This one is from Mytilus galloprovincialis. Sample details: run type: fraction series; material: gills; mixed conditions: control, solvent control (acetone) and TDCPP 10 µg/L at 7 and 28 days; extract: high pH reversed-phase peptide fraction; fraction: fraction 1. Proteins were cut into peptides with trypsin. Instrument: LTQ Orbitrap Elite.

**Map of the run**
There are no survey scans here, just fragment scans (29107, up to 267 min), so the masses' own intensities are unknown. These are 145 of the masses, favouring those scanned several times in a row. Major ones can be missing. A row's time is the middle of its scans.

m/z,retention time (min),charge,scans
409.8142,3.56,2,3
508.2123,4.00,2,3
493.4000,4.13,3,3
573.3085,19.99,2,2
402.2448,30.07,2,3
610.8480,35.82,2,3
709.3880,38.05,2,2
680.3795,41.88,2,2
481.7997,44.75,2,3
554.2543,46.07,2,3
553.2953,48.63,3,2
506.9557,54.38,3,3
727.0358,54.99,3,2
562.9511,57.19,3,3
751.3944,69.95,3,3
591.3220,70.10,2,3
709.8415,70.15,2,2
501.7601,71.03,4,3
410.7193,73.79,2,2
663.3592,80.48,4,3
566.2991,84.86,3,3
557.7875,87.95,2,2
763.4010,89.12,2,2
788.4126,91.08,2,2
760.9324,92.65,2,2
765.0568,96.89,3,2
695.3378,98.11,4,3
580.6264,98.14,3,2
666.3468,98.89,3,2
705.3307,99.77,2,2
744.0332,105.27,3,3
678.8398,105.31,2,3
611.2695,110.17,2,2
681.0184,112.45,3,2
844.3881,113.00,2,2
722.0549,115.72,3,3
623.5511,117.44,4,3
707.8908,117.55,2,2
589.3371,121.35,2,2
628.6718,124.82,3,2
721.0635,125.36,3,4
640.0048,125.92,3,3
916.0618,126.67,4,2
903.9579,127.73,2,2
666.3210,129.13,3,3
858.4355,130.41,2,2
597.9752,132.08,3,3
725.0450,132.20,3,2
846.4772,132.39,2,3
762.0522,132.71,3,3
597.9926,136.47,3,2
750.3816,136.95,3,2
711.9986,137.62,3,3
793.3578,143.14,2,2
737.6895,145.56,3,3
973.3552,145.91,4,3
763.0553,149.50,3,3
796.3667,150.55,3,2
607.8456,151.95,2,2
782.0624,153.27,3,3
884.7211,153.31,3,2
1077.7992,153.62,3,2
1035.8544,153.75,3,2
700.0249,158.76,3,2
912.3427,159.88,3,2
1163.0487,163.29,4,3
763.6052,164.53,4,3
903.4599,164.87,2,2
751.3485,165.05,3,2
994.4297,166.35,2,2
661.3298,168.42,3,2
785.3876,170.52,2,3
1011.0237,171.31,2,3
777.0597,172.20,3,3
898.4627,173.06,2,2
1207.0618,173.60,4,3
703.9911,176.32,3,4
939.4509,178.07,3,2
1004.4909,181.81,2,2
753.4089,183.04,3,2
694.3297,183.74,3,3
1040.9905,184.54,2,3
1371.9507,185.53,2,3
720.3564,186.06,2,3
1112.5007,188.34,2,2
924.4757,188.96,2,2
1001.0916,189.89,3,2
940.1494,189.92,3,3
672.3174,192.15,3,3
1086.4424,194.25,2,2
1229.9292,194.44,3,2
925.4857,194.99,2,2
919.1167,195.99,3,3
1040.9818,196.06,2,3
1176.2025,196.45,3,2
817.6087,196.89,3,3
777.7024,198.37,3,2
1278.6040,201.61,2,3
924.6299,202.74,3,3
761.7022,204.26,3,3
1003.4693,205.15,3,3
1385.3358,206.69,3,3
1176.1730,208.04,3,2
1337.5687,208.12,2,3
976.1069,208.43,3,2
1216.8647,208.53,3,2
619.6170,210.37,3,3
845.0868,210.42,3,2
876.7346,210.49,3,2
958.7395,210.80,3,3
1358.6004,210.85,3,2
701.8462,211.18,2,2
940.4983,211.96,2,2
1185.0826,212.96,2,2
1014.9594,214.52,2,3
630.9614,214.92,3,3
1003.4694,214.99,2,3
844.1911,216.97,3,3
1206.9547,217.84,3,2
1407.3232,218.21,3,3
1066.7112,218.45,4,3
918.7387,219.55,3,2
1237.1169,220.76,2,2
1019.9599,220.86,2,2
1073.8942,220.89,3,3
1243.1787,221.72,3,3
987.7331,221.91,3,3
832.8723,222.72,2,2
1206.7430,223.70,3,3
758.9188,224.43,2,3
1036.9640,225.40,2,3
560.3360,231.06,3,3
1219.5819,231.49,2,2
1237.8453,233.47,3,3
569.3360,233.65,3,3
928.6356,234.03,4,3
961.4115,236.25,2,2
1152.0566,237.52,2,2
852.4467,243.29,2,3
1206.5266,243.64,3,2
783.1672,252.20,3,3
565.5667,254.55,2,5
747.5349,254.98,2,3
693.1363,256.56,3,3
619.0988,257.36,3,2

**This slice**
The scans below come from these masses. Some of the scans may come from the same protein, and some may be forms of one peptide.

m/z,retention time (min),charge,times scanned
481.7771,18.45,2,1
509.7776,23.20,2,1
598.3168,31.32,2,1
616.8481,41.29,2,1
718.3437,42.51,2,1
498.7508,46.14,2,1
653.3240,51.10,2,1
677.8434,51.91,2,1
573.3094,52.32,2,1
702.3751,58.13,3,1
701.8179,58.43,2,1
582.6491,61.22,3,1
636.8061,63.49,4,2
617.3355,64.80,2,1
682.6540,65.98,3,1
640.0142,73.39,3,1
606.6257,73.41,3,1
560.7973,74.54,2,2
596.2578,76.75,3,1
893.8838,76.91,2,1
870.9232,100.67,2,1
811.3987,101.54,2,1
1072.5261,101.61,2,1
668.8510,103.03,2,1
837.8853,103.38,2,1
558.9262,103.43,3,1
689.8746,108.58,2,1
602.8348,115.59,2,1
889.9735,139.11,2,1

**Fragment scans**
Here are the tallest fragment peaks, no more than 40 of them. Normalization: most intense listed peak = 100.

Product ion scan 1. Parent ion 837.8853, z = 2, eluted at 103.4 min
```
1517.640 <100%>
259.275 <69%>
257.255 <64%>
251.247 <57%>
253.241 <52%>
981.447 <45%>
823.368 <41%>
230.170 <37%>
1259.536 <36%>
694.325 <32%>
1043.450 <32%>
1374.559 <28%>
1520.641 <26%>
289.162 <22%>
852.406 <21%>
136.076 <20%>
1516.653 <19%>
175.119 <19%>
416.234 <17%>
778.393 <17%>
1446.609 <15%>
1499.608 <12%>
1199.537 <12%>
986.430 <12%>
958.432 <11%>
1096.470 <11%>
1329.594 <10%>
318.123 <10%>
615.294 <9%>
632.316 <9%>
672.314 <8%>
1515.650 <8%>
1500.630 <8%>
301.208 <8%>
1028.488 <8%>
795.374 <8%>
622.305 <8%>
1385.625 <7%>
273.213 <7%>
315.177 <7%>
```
Peak labels: imm Y 136.076; y1 175.119; tag ion 230.170; a1 273.213; b1 301.208; y2-NH3 318.123; b2 416.234; y5-NH3 615.294; y5 632.316; y6-NH3 672.314; b4 694.325; a5 795.374; b5 823.368; y7 852.406; a6 958.432; y8 981.447; b6 986.430; b7 1043.450; y9 1096.470; y10 1259.536; y11 1374.559
Proposed sequence: [+229.1629]-ADYDEYGPSIC[+57.0215]R
Match confidence: very strong
Could also be: n/a
Source protein: Actin-related protein 3 (MGAL_10B075823, A0A8B6HFP1)

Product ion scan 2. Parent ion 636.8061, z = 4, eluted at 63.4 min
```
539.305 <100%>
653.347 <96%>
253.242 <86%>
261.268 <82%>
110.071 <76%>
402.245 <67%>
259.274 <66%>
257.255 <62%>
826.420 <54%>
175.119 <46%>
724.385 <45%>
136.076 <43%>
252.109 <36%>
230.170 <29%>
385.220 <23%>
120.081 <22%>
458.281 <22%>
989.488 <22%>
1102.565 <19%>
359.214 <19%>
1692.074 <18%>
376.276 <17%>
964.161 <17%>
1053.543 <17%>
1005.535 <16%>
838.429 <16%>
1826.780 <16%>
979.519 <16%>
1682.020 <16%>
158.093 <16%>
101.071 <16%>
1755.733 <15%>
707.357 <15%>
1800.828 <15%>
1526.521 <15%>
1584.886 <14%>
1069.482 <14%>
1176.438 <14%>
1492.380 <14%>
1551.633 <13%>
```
Peak labels: imm Q 101.071; imm H 110.071; imm Y 136.076; y1-NH3 158.093; y1 175.119; tag ion 230.170; int(NH) 252.109; b1 359.214; y3-NH3 385.220; y3 402.245; b2 458.281; y4 539.305; y5 653.347; y6-NH3 707.357; y6 724.385; b5-NH3 826.420; y7 838.429; b6-NH3 989.488; b7-NH3 1102.565
Proposed sequence: [+229.1629]-EVNRDYINQDDDNANHNLR
Match confidence: strong
Could also be: n/a
Source protein: Nicotinamide mononucleotide adenylyltransferase (MGAL_10B009815, A0A8B6DZF1)

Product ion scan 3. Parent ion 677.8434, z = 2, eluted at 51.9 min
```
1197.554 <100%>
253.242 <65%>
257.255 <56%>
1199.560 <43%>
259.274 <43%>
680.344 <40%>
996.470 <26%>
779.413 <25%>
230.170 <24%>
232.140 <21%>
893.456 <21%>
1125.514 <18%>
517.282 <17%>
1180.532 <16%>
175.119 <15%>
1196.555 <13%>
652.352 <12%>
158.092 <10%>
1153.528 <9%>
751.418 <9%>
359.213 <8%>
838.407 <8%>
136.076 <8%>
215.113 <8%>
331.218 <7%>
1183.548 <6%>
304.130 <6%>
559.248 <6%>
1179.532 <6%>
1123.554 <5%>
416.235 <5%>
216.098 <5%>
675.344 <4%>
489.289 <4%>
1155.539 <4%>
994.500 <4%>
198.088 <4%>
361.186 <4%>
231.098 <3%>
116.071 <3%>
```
Peak labels: imm Y 136.076; y1-NH3 158.092; y1 175.119; y2-NH3 215.113; tag ion 230.170; y2 232.140; a1 331.218; b1 359.213; y3 361.186; b2 416.235; a3 489.289; b3 517.282; y5-NH3 559.248; a4 652.352; y6 675.344; b4 680.344; a5 751.418; b5 779.413; y7 838.407; b6 893.456; b7 994.500; y9 996.470; b8 1123.554
Proposed sequence: [+229.1629]-EGTYVNTEGR
Match confidence: very strong
Could also be: n/a
Source protein: NADH-ubiquinone oxidoreductase 75 kDa subunit, mitochondrial (MGAL_10B061494, A0A8B6H6W6)

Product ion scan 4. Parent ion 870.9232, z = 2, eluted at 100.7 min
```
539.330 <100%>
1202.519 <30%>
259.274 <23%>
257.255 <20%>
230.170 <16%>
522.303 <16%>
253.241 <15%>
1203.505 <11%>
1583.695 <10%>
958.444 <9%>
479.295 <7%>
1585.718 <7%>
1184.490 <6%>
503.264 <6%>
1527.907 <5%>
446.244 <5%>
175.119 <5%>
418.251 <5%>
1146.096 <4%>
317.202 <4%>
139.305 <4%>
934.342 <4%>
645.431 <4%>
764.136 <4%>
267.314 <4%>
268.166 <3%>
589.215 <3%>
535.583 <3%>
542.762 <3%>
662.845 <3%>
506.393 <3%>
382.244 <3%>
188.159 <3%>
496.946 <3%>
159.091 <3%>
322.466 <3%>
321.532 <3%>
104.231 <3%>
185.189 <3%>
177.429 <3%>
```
Peak labels: imm W 159.091; y1 175.119; tag ion 230.170; int(PAV) 268.166; b1 317.202; a2 418.251; b2 446.244; b3 503.264; y5-NH3 522.303; y5 539.330; b7 958.444; b9 1202.519
Proposed sequence: [+229.1629]-SEGPGWDEDPPAVR
Match confidence: very strong
Could also be: n/a
Source protein: Uncharacterized protein (MGAL_10B052215, A0A8B6CHD2)

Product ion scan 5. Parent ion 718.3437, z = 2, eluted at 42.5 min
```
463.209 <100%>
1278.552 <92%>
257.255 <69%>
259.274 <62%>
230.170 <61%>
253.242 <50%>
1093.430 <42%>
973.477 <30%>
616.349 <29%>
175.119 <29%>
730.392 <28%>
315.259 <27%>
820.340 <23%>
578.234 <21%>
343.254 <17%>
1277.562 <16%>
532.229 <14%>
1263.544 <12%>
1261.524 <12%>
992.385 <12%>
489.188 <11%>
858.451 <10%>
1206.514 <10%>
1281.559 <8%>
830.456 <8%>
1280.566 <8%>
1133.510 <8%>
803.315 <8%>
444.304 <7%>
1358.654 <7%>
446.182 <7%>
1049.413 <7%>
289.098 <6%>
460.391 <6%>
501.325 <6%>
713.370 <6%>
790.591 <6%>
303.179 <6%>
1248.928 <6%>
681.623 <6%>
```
Peak labels: y1 175.119; tag ion 230.170; int(C[+57.0215]Q) 289.098; y2 303.179; a1 315.259; b1 343.254; b2 444.304; y3-NH3 446.182; y3 463.209; b3 501.325; y4 578.234; b4 616.349; b5-NH3 713.370; b5 730.392; y6-NH3 803.315; y6 820.340; a6 830.456; b6 858.451; b7 973.477; y8 992.385; y9 1093.430; b8 1133.510
Proposed sequence: [+229.1629]-ITGDNQN[+0.9840]C[+57.0215]QR
Match confidence: very strong
Could also be: n/a
Source protein: Far upstream element-binding protein (MGAL_10B027877, A0A8B6FWW3)

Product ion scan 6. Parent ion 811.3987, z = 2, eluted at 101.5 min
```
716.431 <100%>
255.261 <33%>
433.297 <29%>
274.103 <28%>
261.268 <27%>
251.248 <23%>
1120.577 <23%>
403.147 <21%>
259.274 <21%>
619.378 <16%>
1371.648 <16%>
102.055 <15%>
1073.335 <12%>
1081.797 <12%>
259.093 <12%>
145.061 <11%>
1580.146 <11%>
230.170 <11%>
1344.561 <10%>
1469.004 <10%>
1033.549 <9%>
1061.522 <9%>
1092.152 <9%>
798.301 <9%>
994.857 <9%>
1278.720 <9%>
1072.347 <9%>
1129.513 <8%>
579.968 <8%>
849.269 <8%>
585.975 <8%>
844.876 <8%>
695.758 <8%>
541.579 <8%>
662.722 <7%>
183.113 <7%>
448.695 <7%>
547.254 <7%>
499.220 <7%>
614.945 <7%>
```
Peak labels: imm E 102.055; b2 145.061; tag ion 230.170; b3 274.103; b4 403.147; y2 433.297; y3 619.378; y4 716.431; y7 1033.549; y8 1120.577
Proposed sequence: SGEEVSTTDPWGK[+229.1629]
Match confidence: very strong
Could also be: n/a
Source protein: Uncharacterized protein (MGAL_10B091240, A0A8B6BMA1)

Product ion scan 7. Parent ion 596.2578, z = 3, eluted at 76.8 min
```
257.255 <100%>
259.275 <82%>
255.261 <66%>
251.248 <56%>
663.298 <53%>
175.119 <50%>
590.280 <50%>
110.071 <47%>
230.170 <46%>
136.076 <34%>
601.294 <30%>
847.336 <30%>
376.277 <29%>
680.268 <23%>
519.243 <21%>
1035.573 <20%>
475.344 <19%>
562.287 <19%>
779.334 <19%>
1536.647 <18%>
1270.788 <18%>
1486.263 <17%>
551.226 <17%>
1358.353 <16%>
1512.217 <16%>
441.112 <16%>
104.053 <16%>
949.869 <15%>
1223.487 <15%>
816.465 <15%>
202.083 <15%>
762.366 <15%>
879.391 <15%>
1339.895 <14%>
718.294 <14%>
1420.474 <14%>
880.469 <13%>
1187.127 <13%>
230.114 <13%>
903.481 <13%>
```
Peak labels: imm M 104.053; y1 175.119; tag ion 230.170; b2 519.243; y4 551.226; a3 562.287; b3 590.280; y5 680.268; y6 779.334; b6 879.391
Proposed sequence: [+229.1629]-EC[+57.0215]AMTGEVEDTC[+57.0215]R
Match confidence: very strong
Could also be: n/a
Source protein: Protein sleepless (MGAL_10B075248, A0A8B6EIQ6)

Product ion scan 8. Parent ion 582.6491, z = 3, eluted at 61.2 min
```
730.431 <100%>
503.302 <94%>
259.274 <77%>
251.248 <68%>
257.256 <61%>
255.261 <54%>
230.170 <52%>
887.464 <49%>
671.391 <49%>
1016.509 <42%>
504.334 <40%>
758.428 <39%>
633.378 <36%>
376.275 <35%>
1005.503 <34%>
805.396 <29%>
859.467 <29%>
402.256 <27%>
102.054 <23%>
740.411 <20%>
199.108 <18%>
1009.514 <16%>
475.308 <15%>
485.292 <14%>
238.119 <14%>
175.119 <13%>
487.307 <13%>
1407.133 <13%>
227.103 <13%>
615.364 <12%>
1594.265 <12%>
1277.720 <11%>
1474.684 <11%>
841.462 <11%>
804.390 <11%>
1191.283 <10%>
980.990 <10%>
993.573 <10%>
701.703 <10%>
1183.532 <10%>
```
Peak labels: imm E 102.054; int(TP) 199.108; int(EP) 227.103; tag ion 230.170; y1 376.275; b2 402.256; a3 475.308; b3-H2O 485.292; y2-NH3 487.307; b3 503.302; y2 504.334; y3-H2O 615.364; y3 633.378; b5 671.391; y4 730.431; b6-H2O 740.411; b6 758.428; y5-H2O 841.462; y5 859.467; b7 887.464; b8 1016.509
Proposed sequence: [+229.1629]-ATTPASEEPEQK[+229.1629]
Match confidence: very strong
Could also be: n/a
Source protein: Dynein heavy chain 1, cytosolic (MGAL_10B092103, A0A8B6BSM2)

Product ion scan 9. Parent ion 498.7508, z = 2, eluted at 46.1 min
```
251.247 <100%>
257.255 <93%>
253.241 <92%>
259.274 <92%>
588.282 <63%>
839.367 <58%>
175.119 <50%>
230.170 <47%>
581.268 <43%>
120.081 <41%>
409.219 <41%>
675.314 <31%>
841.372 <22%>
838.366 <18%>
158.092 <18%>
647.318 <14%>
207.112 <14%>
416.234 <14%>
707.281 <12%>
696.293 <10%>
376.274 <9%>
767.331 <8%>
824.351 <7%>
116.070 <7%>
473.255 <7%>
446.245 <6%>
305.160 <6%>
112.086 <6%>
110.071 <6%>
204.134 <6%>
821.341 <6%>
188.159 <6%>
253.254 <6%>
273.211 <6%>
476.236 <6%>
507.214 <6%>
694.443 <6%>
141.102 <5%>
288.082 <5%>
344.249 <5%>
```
Peak labels: imm R-NH3 112.086; imm F 120.081; y1-NH3 158.092; y1 175.119; tag ion 230.170; a1 273.211; int(DGD) 288.082; y2-NH3 305.160; y3 409.219; b2 416.234; b3 473.255; y4-NH3 507.214; y5 581.268; b4 588.282; a5 647.318; b5 675.314; y6 696.293
Proposed sequence: [+229.1629]-ADGDSFR
Match confidence: very strong
Could also be: n/a
Source protein: Dynein heavy chain 1, cytosolic (MGAL_10B092103, A0A8B6BSM2)

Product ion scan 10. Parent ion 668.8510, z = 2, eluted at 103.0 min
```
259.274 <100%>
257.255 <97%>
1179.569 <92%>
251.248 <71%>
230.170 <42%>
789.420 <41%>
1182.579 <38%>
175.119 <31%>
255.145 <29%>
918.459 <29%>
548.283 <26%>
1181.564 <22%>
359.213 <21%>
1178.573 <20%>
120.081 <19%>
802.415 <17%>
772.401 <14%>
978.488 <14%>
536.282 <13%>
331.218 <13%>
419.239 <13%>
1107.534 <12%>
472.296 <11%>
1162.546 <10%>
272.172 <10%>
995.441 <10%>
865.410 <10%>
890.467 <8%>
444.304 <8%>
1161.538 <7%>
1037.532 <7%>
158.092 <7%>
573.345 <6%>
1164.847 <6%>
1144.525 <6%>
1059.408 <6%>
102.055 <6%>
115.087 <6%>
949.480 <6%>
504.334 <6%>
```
Peak labels: imm E 102.055; imm F 120.081; y1-NH3 158.092; y1 175.119; tag ion 230.170; y2-NH3 255.145; y2 272.172; a1 331.218; b1 359.213; y3 419.239; a2 444.304; b2 472.296; y4 548.283; b3 573.345; b5 789.420; y7 865.410; a6 890.467; b6 918.459; y8 978.488
Proposed sequence: [+229.1629]-EITTDEFPR
Match confidence: very strong
Could also be: n/a
Source protein: Acetyl-CoA C-acetyltransferase (MGAL_10B085894, A0A8B6F6X0)

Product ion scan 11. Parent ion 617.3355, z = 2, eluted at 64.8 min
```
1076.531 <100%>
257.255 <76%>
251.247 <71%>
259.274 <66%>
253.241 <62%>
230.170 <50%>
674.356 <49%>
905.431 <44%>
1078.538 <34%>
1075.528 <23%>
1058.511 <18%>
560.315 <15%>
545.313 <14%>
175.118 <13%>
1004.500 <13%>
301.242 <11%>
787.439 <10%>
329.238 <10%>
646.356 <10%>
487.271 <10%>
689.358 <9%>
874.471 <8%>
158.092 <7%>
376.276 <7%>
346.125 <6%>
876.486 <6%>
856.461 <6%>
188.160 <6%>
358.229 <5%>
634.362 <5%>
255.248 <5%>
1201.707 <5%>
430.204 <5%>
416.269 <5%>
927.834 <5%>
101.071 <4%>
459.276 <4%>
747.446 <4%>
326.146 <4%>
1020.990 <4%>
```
Peak labels: imm Q 101.071; y1-NH3 158.092; y1 175.118; tag ion 230.170; a1 301.242; b1 329.238; int(SEE) 346.125; b2 416.269; y4-NH3 430.204; b3 545.313; y5 560.315; a4 646.356; b4 674.356; y6 689.358; b5 787.439; b6-H2O 856.461; b6 874.471; y8 905.431
Proposed sequence: [+229.1629]-VSEELSQGR
Match confidence: very strong
Could also be: n/a
Source protein: Actin-related protein 3 (MGAL_10B075823, A0A8B6HFP1)

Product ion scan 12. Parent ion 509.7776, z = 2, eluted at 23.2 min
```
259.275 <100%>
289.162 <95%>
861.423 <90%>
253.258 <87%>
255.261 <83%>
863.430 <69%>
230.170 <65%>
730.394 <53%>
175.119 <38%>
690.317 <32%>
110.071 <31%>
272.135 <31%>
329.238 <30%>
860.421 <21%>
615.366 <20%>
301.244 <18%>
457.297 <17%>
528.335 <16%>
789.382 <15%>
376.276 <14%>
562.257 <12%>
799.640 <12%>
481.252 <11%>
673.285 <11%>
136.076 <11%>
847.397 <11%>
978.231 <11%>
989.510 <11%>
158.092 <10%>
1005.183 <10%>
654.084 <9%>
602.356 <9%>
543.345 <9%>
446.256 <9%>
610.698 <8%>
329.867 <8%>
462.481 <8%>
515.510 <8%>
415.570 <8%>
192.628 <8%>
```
Peak labels: y1-NH3 158.092; y1 175.119; tag ion 230.170; y2-NH3 272.135; y2 289.162; a1 301.244; b1 329.238; b2 457.297; b3 528.335; y5 562.257; b4 615.366; y6-NH3 673.285; y6 690.317; b5 730.394
Proposed sequence: [+229.1629]-VQASDNR
Match confidence: strong
Could also be: n/a
Source protein: Protocadherin Fat 4 (MGAL_10B040811, A0A8B6CNR6)

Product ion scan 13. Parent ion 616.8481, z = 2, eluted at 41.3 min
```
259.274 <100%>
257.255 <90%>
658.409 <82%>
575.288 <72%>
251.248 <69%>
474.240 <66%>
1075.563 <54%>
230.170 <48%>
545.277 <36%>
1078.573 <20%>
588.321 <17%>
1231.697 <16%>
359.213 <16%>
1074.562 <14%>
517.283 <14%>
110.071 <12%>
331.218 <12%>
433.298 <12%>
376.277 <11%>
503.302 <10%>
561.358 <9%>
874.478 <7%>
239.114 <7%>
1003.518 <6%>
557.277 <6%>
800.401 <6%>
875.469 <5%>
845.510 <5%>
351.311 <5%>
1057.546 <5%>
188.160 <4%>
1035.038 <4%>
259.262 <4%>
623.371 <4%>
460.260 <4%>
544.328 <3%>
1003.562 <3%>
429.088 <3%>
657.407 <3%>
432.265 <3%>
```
Peak labels: tag ion 230.170; a1 331.218; b1 359.213; y1 376.277; a2 432.265; y2 433.298; b2 460.260; y3-NH3 544.328; b3-H2O 557.277; y3 561.358; b3 575.288; y4 658.409; b5 800.401; y6 874.478
Proposed sequence: [+229.1629]-ETDPQGK[+229.1629]
Match confidence: very strong
Could also be: n/a
Source protein: dynamin GTPase (MGAL_10B028612, A0A8B6ESA5)

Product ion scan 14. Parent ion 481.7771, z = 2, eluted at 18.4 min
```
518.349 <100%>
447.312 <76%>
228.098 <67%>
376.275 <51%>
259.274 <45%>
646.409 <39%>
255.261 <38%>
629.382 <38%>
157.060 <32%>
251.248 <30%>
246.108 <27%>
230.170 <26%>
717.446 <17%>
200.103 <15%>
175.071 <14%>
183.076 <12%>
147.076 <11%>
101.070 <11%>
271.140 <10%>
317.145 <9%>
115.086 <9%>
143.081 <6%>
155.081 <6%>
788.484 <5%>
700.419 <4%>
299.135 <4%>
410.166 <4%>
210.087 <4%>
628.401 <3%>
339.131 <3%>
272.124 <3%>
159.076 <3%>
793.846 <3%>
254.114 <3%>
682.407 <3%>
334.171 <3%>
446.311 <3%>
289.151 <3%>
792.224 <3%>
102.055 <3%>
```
Peak labels: imm Q 101.070; int(AA-CO) 115.086; int(AA) 143.081; a2 147.076; b2-H2O 157.060; int(SA) 159.076; b2 175.071; int(AQ) 200.103; b3-H2O 228.098; tag ion 230.170; b3 246.108; int(AAQ) 271.140; a4 289.151; b4-H2O 299.135; b4 317.145; y1 376.275; y2 447.312; y3 518.349; y4-H2O 628.401; y4-NH3 629.382; y4 646.409; y5-NH3 700.419; y5 717.446; y6 788.484
Proposed sequence: SSAAQAAK[+229.1629]
Match confidence: very strong
Could also be: n/a
Source protein: Far upstream element-binding protein (MGAL_10B027877, A0A8B6FWW3)

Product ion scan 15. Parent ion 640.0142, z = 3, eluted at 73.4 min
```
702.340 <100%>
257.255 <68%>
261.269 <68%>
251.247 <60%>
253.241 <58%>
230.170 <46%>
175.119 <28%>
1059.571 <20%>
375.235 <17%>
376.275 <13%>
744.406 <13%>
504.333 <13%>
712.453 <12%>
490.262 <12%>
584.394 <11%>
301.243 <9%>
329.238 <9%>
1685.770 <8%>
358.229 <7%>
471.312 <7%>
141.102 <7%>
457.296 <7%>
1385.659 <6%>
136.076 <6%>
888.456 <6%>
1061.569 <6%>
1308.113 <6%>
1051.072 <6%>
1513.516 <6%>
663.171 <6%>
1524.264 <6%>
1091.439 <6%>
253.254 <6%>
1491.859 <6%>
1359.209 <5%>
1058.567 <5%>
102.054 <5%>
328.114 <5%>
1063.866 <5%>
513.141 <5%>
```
Peak labels: y1 175.119; tag ion 230.170; a1 301.243; int(DPD) 328.114; b1 329.238; y3 375.235; b2 457.296; y4 490.262; y6 702.340; b5 744.406
Proposed sequence: [+229.1629]-VQATDK[+229.1629]DPDDSIR
Match confidence: very strong
Could also be: n/a
Source protein: Protocadherin Fat 4 (MGAL_10B040811, A0A8B6CNR6)

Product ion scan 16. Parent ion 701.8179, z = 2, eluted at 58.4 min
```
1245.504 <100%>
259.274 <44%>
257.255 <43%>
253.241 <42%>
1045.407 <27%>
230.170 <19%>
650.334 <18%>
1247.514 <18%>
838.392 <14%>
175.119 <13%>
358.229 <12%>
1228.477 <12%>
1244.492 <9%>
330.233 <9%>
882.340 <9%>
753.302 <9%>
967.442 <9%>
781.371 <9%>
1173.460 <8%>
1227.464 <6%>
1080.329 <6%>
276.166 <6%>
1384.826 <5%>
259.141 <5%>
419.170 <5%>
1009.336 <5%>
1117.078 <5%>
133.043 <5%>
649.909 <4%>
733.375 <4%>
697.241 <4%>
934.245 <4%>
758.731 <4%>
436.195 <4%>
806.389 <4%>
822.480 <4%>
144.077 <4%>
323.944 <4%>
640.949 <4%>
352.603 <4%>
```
Peak labels: imm C(cam) 133.043; y1 175.119; tag ion 230.170; y2-NH3 259.141; y2 276.166; a1 330.233; b1 358.229; y3-NH3 419.170; y3 436.195; b3 650.334; y6 753.302; b4 781.371; b5 838.392; y7 882.340; b6 967.442; y8 1045.407
Proposed sequence: [+229.1629]-QYEMGEC[+57.0215]TR
Match confidence: very strong
Could also be: n/a
Source protein: Splicing factor U2AF 35 kDa subunit (MGAL_10B018936, A0A8B6ECS1)

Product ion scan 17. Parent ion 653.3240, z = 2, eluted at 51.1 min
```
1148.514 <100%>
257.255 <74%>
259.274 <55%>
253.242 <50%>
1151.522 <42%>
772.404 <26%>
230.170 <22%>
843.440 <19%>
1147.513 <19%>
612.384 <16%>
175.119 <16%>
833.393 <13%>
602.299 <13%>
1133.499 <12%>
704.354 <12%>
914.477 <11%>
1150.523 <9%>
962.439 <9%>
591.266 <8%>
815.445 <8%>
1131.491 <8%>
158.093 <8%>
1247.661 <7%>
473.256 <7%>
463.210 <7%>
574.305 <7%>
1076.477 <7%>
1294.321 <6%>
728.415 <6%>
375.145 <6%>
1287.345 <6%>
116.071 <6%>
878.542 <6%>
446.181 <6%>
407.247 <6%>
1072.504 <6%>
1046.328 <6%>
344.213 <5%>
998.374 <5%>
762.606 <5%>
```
Peak labels: y1-NH3 158.093; y1 175.119; tag ion 230.170; b1 344.213; y3-NH3 375.145; y4-NH3 446.181; y4 463.210; b2 473.256; a3 574.305; y6 591.266; b3 602.299; y7 704.354; b5 772.404; a6 815.445; y8 833.393; b6 843.440; b7 914.477; y9 962.439
Proposed sequence: [+229.1629]-NEELGAAC[+57.0215]GR
Match confidence: very strong
Could also be: n/a
Source protein: chitin synthase (MGAL_10B031618, A0A8B6CQH0)

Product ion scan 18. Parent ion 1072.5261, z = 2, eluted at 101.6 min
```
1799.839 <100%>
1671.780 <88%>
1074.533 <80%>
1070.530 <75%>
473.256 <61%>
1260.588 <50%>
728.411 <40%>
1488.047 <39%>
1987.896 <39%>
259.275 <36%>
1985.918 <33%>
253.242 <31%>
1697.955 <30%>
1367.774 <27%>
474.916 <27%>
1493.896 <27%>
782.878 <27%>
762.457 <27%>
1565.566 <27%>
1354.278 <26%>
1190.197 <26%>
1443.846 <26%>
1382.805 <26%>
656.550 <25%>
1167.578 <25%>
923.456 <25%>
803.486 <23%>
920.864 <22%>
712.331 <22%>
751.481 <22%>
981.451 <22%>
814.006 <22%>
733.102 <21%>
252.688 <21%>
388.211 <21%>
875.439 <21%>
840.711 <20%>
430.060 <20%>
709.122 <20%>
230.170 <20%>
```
Peak labels: tag ion 230.170; b3 473.256; b9 1070.530; y10 1074.533; y12 1260.588; y16 1671.780; y18 1799.839
Proposed sequence: [+229.1629]-DGAP[+15.9949]GLQGEP[+15.9949]GLP[+15.9949]GEYGPR
Match confidence: very weak
Could also be: n/a
Source protein: Collagen, type XVIII, alpha (MGAL_10B039461, A0A8B6F7Q1), if the peptide is right

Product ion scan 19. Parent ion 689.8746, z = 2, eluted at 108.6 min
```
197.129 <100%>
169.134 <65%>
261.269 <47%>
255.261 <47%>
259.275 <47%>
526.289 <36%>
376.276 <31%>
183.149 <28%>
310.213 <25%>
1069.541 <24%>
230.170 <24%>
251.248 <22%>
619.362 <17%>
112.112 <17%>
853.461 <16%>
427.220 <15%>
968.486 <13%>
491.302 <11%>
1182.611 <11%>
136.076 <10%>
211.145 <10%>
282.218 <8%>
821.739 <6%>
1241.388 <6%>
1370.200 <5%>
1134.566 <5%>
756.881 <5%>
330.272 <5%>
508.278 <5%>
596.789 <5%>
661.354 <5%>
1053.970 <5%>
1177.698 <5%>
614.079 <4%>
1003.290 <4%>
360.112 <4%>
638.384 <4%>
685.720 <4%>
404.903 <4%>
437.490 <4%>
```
Peak labels: no assignments
Proposed sequence: no peptide assigned

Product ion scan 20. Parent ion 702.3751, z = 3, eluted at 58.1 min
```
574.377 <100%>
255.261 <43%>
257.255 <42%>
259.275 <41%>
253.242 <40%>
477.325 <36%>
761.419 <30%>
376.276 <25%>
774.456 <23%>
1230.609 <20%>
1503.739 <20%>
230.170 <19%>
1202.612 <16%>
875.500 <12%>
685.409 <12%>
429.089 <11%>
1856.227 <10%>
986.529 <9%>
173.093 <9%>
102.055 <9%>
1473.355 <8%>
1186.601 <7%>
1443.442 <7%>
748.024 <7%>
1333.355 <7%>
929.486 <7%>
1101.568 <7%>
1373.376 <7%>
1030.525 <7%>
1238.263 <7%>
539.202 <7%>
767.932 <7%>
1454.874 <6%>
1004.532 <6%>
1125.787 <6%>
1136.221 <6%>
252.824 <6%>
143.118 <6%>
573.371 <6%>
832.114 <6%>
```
Peak labels: imm E 102.055; int(TA) 173.093; tag ion 230.170; y1 376.276; y2 477.325; y3 574.377; y4-H2O 685.409; y5 774.456; y6 875.500; b6 929.486; y7-H2O 986.529; y7 1004.532; b7 1030.525; b8 1101.568; a9 1202.612; b9 1230.609
Proposed sequence: [+229.1629]-RSPTEETAETAEPTK[+229.1629]
Match confidence: very strong
Could also be: n/a
Source protein: Glycogenin glucosyltransferase (MGAL_10B012400, A0A8B6HP07)

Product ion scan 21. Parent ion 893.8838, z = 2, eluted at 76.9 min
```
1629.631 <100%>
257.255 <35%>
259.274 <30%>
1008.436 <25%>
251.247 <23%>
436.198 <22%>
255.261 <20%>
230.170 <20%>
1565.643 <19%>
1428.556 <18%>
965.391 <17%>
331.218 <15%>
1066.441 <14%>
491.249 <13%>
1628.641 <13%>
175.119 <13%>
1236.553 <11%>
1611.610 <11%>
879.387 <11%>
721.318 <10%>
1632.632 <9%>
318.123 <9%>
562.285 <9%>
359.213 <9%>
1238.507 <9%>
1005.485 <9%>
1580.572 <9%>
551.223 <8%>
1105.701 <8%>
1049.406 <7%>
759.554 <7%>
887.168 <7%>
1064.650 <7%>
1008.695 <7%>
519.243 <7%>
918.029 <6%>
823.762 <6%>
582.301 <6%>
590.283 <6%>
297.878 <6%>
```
Same neutral mass as scan 7, at another charge and at about the same time. The peaks in common include that scan's b2, b3, b6, y1 and y4.
Peak labels: y1 175.119; tag ion 230.170; y2-NH3 318.123; a1 331.218; b1 359.213; y3 436.198; a2 491.249; b2 519.243; y4 551.223; a3 562.285; b3 590.283; b4 721.318; b6 879.387; y8 965.391; b7 1008.436; y9-NH3 1049.406; y9 1066.441; b9 1236.553; y12 1428.556
Proposed sequence: [+229.1629]-EC[+57.0215]AMTGEVEDTC[+57.0215]R
Match confidence: very strong
Could also be: n/a
Source protein: Protein sleepless (MGAL_10B075248, A0A8B6EIQ6)

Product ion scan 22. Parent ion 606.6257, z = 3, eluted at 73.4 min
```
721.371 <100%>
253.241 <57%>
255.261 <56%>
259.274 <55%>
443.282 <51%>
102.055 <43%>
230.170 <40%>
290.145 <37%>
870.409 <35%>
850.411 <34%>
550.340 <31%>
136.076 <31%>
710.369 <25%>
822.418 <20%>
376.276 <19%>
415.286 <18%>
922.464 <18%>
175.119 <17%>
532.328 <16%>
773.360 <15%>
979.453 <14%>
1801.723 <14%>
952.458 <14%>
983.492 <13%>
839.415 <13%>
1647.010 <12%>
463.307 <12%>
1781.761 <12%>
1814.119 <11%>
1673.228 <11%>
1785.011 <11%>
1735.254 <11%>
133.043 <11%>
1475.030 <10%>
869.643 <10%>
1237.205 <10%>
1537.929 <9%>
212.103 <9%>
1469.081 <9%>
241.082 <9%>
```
Peak labels: imm E 102.055; imm C(cam) 133.043; imm Y 136.076; tag ion 230.170; y1 376.276; a3 415.286; b3 443.282; y2 463.307; y3-H2O 532.328; y3 550.340; y4 710.369; b5 721.371; a6 822.418; y5 839.415; b6 850.411; b7 979.453
Proposed sequence: [+229.1629]-GGVYDEEEC[+57.0215]SSK[+229.1629]
Match confidence: very strong
Could also be: n/a
Source protein: Cathepsin L (MGAL_10B048562, A0A8B6ERX1)

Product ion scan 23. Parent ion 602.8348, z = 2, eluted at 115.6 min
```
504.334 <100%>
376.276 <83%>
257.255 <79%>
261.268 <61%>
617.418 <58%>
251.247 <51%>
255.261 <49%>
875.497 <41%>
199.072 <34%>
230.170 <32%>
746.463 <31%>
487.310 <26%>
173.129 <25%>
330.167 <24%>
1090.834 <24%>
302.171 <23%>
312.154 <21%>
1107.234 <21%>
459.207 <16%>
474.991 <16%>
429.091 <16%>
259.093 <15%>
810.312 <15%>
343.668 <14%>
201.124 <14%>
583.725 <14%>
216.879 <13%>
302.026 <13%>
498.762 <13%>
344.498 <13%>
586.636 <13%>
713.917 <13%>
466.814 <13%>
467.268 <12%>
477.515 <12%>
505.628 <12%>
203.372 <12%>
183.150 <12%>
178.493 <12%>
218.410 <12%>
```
Peak labels: int(SI-CO) 173.129; b2-H2O 199.072; int(SI) 201.124; tag ion 230.170; int(EE) 259.093; a3 302.171; b3-H2O 312.154; b3 330.167; y1 376.276; b4 459.207; y2-NH3 487.310; y2 504.334; y3 617.418; y4 746.463; y5 875.497
Proposed sequence: [+42.0106]-SSIEELQK[+229.1629]
Match confidence: very strong
Could also be: n/a
Source protein: Ubiquitin-like modifier-activating enzyme 5 (MGAL_10B085169, A0A8B6ER19)

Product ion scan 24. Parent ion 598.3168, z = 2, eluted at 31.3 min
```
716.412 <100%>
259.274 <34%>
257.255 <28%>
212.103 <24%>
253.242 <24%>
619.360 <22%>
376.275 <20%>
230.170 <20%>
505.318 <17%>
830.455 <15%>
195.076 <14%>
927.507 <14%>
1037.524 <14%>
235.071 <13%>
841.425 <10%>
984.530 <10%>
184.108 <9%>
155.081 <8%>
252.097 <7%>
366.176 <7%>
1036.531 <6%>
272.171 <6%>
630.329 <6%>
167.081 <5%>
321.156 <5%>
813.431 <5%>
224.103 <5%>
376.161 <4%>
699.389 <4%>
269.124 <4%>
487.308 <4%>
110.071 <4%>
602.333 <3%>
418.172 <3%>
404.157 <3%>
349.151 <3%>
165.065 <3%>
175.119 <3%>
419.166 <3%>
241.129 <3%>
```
Peak labels: int(PG) 155.081; a2 184.108; b2-NH3 195.076; b2 212.103; tag ion 230.170; a3 241.129; b3-NH3 252.097; b3 269.124; b4-NH3 349.151; b4 366.176; y1 376.275; y2-H2O 487.308; y2 505.318; y3-NH3 602.333; y3 619.360; y4-NH3 699.389; y4 716.412; y5-NH3 813.431; y5 830.455; y6 927.507; y7 984.530
Proposed sequence: NPGPNPNEK[+229.1629]
Match confidence: very strong
Could also be: n/a
Source protein: Far upstream element-binding protein (MGAL_10B027877, A0A8B6FWW3)

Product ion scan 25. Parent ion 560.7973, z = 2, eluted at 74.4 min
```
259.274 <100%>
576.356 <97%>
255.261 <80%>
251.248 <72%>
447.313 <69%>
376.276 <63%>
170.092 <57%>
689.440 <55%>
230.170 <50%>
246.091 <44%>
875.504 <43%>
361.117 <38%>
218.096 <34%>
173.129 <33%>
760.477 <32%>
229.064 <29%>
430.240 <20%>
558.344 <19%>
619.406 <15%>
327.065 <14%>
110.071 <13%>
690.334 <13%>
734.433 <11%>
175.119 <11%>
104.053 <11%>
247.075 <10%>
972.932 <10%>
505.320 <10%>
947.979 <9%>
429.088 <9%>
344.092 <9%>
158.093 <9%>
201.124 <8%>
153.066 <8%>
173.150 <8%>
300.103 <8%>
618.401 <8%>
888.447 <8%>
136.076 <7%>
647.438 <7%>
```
Peak labels: imm M 104.053; a2 218.096; b2-NH3 229.064; tag ion 230.170; b2 246.091; int(MD) 247.075; b3-NH3 344.092; b3 361.117; y1 376.276; y2 447.313; y3-H2O 558.344; y3 576.356; y4 689.440; y5 760.477; y6 875.504
Proposed sequence: NMDALEAK[+229.1629]
Match confidence: very strong
Could also be: n/a
Source protein: Receptor-interacting serine/threonine-protein kinase 5 (MGAL_10B022199, A0A8B6D3Z5)

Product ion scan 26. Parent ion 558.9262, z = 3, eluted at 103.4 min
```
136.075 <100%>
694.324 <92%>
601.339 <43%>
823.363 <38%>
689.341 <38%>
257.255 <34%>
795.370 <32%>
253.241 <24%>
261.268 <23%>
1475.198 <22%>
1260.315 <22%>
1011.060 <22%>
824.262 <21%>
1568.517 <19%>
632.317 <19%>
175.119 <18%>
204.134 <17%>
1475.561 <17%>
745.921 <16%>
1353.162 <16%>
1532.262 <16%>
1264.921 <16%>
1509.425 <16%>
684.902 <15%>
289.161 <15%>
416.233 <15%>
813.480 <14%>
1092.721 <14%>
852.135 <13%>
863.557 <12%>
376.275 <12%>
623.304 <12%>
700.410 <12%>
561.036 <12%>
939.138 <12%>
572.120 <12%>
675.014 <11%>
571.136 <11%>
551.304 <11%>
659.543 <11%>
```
The same neutral mass as scan 1, at another charge and at about the same time. The peaks in common include scan 1's b2, b4, b5, y1 and y5.
Peak labels: imm Y 136.075; y1 175.119; b2 416.233; a3 551.304; y5 632.317; y6 689.341; b4 694.324; a5 795.370; b5 823.363
Proposed sequence: [+229.1629]-ADYDEYGPSIC[+57.0215]R
Match confidence: very strong
Could also be: n/a
Source protein: Actin-related protein 3 (MGAL_10B075823, A0A8B6HFP1)

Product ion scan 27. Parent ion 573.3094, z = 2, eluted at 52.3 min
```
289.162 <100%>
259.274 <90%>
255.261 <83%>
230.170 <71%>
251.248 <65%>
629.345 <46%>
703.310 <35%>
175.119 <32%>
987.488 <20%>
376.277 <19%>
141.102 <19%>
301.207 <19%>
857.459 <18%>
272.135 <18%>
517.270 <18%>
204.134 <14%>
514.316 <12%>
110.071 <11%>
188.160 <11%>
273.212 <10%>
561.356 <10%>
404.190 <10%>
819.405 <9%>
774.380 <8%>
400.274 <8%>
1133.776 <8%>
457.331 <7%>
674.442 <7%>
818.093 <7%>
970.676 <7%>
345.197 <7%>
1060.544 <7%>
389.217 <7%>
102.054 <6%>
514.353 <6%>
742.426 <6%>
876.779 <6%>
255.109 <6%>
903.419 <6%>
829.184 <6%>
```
Peak labels: y1 175.119; tag ion 230.170; y2-NH3 272.135; a1 273.212; y2 289.162; b1 301.207; b2 400.274; y3 404.190; b3 514.316; y4 517.270; b4 629.345; b5 742.426; b6 857.459
Proposed sequence: [+229.1629]-AVNDLN[+0.9840]NR
Match confidence: very strong
Could also be: n/a
Source protein: Splicing factor U2AF 35 kDa subunit (MGAL_10B018936, A0A8B6ECS1)

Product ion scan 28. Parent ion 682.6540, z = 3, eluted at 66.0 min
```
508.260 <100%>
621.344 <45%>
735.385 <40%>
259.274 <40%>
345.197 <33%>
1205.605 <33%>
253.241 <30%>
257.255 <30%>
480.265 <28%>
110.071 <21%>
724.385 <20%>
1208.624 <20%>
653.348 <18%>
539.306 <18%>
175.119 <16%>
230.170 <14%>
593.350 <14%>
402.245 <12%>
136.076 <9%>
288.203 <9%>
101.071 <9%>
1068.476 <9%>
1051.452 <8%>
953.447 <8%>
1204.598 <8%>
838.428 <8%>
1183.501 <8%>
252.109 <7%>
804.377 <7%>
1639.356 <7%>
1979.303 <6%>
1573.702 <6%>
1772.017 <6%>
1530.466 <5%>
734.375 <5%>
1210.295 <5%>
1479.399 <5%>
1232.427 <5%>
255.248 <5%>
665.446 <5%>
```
Against scan 2, the neutral mass is about 498.26 Da lighter. The peaks in common include that scan's y1, y3, y4, y5, y6 and y7.
Peak labels: imm Q 101.071; imm H 110.071; imm Y 136.076; y1 175.119; tag ion 230.170; int(NH) 252.109; y2 288.203; b1 345.197; y3 402.245; a2 480.265; b2 508.260; y4 539.306; a3 593.350; b3 621.344; y5 653.348; y6 724.385; b4 735.385; y7 838.428; y8 953.447; y9-NH3 1051.452; y9 1068.476; y10 1183.501
Proposed sequence: [+229.1629]-DYINQDDDNANHNLR
Match confidence: very strong
Could also be: n/a
Source protein: Nicotinamide mononucleotide adenylyltransferase (MGAL_10B009815, A0A8B6DZF1)

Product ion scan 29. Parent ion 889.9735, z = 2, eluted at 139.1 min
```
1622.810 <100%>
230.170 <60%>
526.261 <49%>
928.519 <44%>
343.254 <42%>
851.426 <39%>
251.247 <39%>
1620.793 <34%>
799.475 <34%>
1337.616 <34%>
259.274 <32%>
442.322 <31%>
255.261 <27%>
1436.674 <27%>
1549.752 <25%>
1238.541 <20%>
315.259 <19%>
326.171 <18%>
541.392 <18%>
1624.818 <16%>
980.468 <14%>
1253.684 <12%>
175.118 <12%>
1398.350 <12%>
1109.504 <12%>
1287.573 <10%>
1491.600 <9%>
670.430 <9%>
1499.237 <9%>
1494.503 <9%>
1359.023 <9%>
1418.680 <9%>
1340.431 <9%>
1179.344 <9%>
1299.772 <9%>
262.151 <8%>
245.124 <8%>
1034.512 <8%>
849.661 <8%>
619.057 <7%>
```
Peak labels: y1 175.118; tag ion 230.170; y2-NH3 245.124; y2 262.151; a1 315.259; int(PLD) 326.171; b1 343.254; b2 442.322; y4 526.261; b3 541.392; b4 670.430; b5 799.475; y7 851.426; b6 928.519; y8 980.468; y9 1109.504; y10 1238.541; b9 1253.684; y11 1337.616; y12-H2O 1418.680; y12 1436.674
Proposed sequence: [+229.1629]-LVVEEEPLDYTSR
Match confidence: very strong
Could also be: n/a
Source protein: EF-hand domain-containing protein (MGAL_10B044847, A0A8B6BEK1)

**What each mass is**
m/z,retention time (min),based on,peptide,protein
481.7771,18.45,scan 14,SSAAQAAK[+229.1629],Far upstream element-binding protein (A0A8B6FWW3)
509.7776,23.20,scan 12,[+229.1629]-VQASDNR,Protocadherin Fat 4 (A0A8B6CNR6)
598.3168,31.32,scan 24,NPGPNPNEK[+229.1629],Far upstream element-binding protein (A0A8B6FWW3)
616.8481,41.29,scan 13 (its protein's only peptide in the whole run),[+229.1629]-ETDPQGK[+229.1629],dynamin GTPase (A0A8B6ESA5) (rests on one peptide)
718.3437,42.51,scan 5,[+229.1629]-ITGDNQN[+0.9840]C[+57.0215]QR,Far upstream element-binding protein (A0A8B6FWW3)
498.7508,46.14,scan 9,[+229.1629]-ADGDSFR,"Dynein heavy chain 1, cytosolic (A0A8B6BSM2)"
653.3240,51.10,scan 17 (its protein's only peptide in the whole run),[+229.1629]-NEELGAAC[+57.0215]GR,chitin synthase (A0A8B6CQH0) (rests on one peptide)
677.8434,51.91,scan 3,[+229.1629]-EGTYVNTEGR,"NADH-ubiquinone oxidoreductase 75 kDa subunit, mitochondrial (A0A8B6H6W6)"
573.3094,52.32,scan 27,[+229.1629]-AVNDLN[+0.9840]NR,Splicing factor U2AF 35 kDa subunit (A0A8B6ECS1)
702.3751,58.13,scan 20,[+229.1629]-RSPTEETAETAEPTK[+229.1629],Glycogenin glucosyltransferase (A0A8B6HP07)
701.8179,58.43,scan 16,[+229.1629]-QYEMGEC[+57.0215]TR,Splicing factor U2AF 35 kDa subunit (A0A8B6ECS1)
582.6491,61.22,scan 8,[+229.1629]-ATTPASEEPEQK[+229.1629],"Dynein heavy chain 1, cytosolic (A0A8B6BSM2)"
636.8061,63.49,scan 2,[+229.1629]-EVNRDYINQDDDNANHNLR,Nicotinamide mononucleotide adenylyltransferase (A0A8B6DZF1)
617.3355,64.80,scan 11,[+229.1629]-VSEELSQGR,Actin-related protein 3 (A0A8B6HFP1)
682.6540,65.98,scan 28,[+229.1629]-DYINQDDDNANHNLR,Nicotinamide mononucleotide adenylyltransferase (A0A8B6DZF1)
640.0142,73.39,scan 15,[+229.1629]-VQATDK[+229.1629]DPDDSIR,Protocadherin Fat 4 (A0A8B6CNR6)
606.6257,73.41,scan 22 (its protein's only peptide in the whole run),[+229.1629]-GGVYDEEEC[+57.0215]SSK[+229.1629],Cathepsin L (A0A8B6ERX1) (rests on one peptide)
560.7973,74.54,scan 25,NMDALEAK[+229.1629],Receptor-interacting serine/threonine-protein kinase 5 (A0A8B6D3Z5)
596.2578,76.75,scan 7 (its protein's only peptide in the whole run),[+229.1629]-EC[+57.0215]AMTGEVEDTC[+57.0215]R,Protein sleepless (A0A8B6EIQ6) (rests on one peptide)
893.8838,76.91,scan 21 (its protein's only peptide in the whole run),[+229.1629]-EC[+57.0215]AMTGEVEDTC[+57.0215]R,Protein sleepless (A0A8B6EIQ6) (rests on one peptide)
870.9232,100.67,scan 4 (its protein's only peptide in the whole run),[+229.1629]-SEGPGWDEDPPAVR,Uncharacterized protein (A0A8B6CHD2) (rests on one peptide)
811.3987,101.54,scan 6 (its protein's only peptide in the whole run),SGEEVSTTDPWGK[+229.1629],Uncharacterized protein (A0A8B6BMA1) (rests on one peptide)
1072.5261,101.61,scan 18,[+229.1629]-DGAP[+15.9949]GLQGEP[+15.9949]GLP[+15.9949]GEYGPR (only a guess),"Collagen, type XVIII, alpha (A0A8B6F7Q1), if the peptide is right"
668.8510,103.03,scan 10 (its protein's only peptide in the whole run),[+229.1629]-EITTDEFPR,Acetyl-CoA C-acetyltransferase (A0A8B6F6X0) (rests on one peptide)
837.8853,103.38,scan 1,[+229.1629]-ADYDEYGPSIC[+57.0215]R,Actin-related protein 3 (A0A8B6HFP1)
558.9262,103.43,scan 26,[+229.1629]-ADYDEYGPSIC[+57.0215]R,Actin-related protein 3 (A0A8B6HFP1)
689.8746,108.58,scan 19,not assigned,-
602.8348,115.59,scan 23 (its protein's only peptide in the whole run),[+42.0106]-SSIEELQK[+229.1629],Ubiquitin-like modifier-activating enzyme 5 (A0A8B6ER19) (rests on one peptide)
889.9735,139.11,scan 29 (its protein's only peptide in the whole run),[+229.1629]-LVVEEEPLDYTSR,EF-hand domain-containing protein (A0A8B6BEK1) (rests on one peptide)

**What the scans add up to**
- Scans 1, 11 and 26: 2 peptides of Actin-related protein 3 (MGAL_10B075823, A0A8B6HFP1). These scans cover residues 349-357 and 398-409 of its 418 residues.
- Scans 2 and 28: 2 peptides of Nicotinamide mononucleotide adenylyltransferase (MGAL_10B009815, A0A8B6DZF1). These scans cover residues 124-142 of its 157 residues.
- Scans 5, 14 and 24: 3 peptides of Far upstream element-binding protein (MGAL_10B027877, A0A8B6FWW3). These scans cover residues 68-75, 262-271 and 460-468 of its 727 residues.
- Scans 8 and 9: 2 peptides of Dynein heavy chain 1, cytosolic (MGAL_10B092103, A0A8B6BSM2). These scans cover residues 380-391 and 570-576 of its 2033 residues.
- Scans 12 and 15: 2 peptides of Protocadherin Fat 4 (MGAL_10B040811, A0A8B6CNR6). These scans cover residues 203-215 and 2139-2145 of its 3440 residues.
- Scans 16 and 27: 2 peptides of Splicing factor U2AF 35 kDa subunit (MGAL_10B018936, A0A8B6ECS1). These scans cover residues 155-162 and 186-194 of its 280 residues.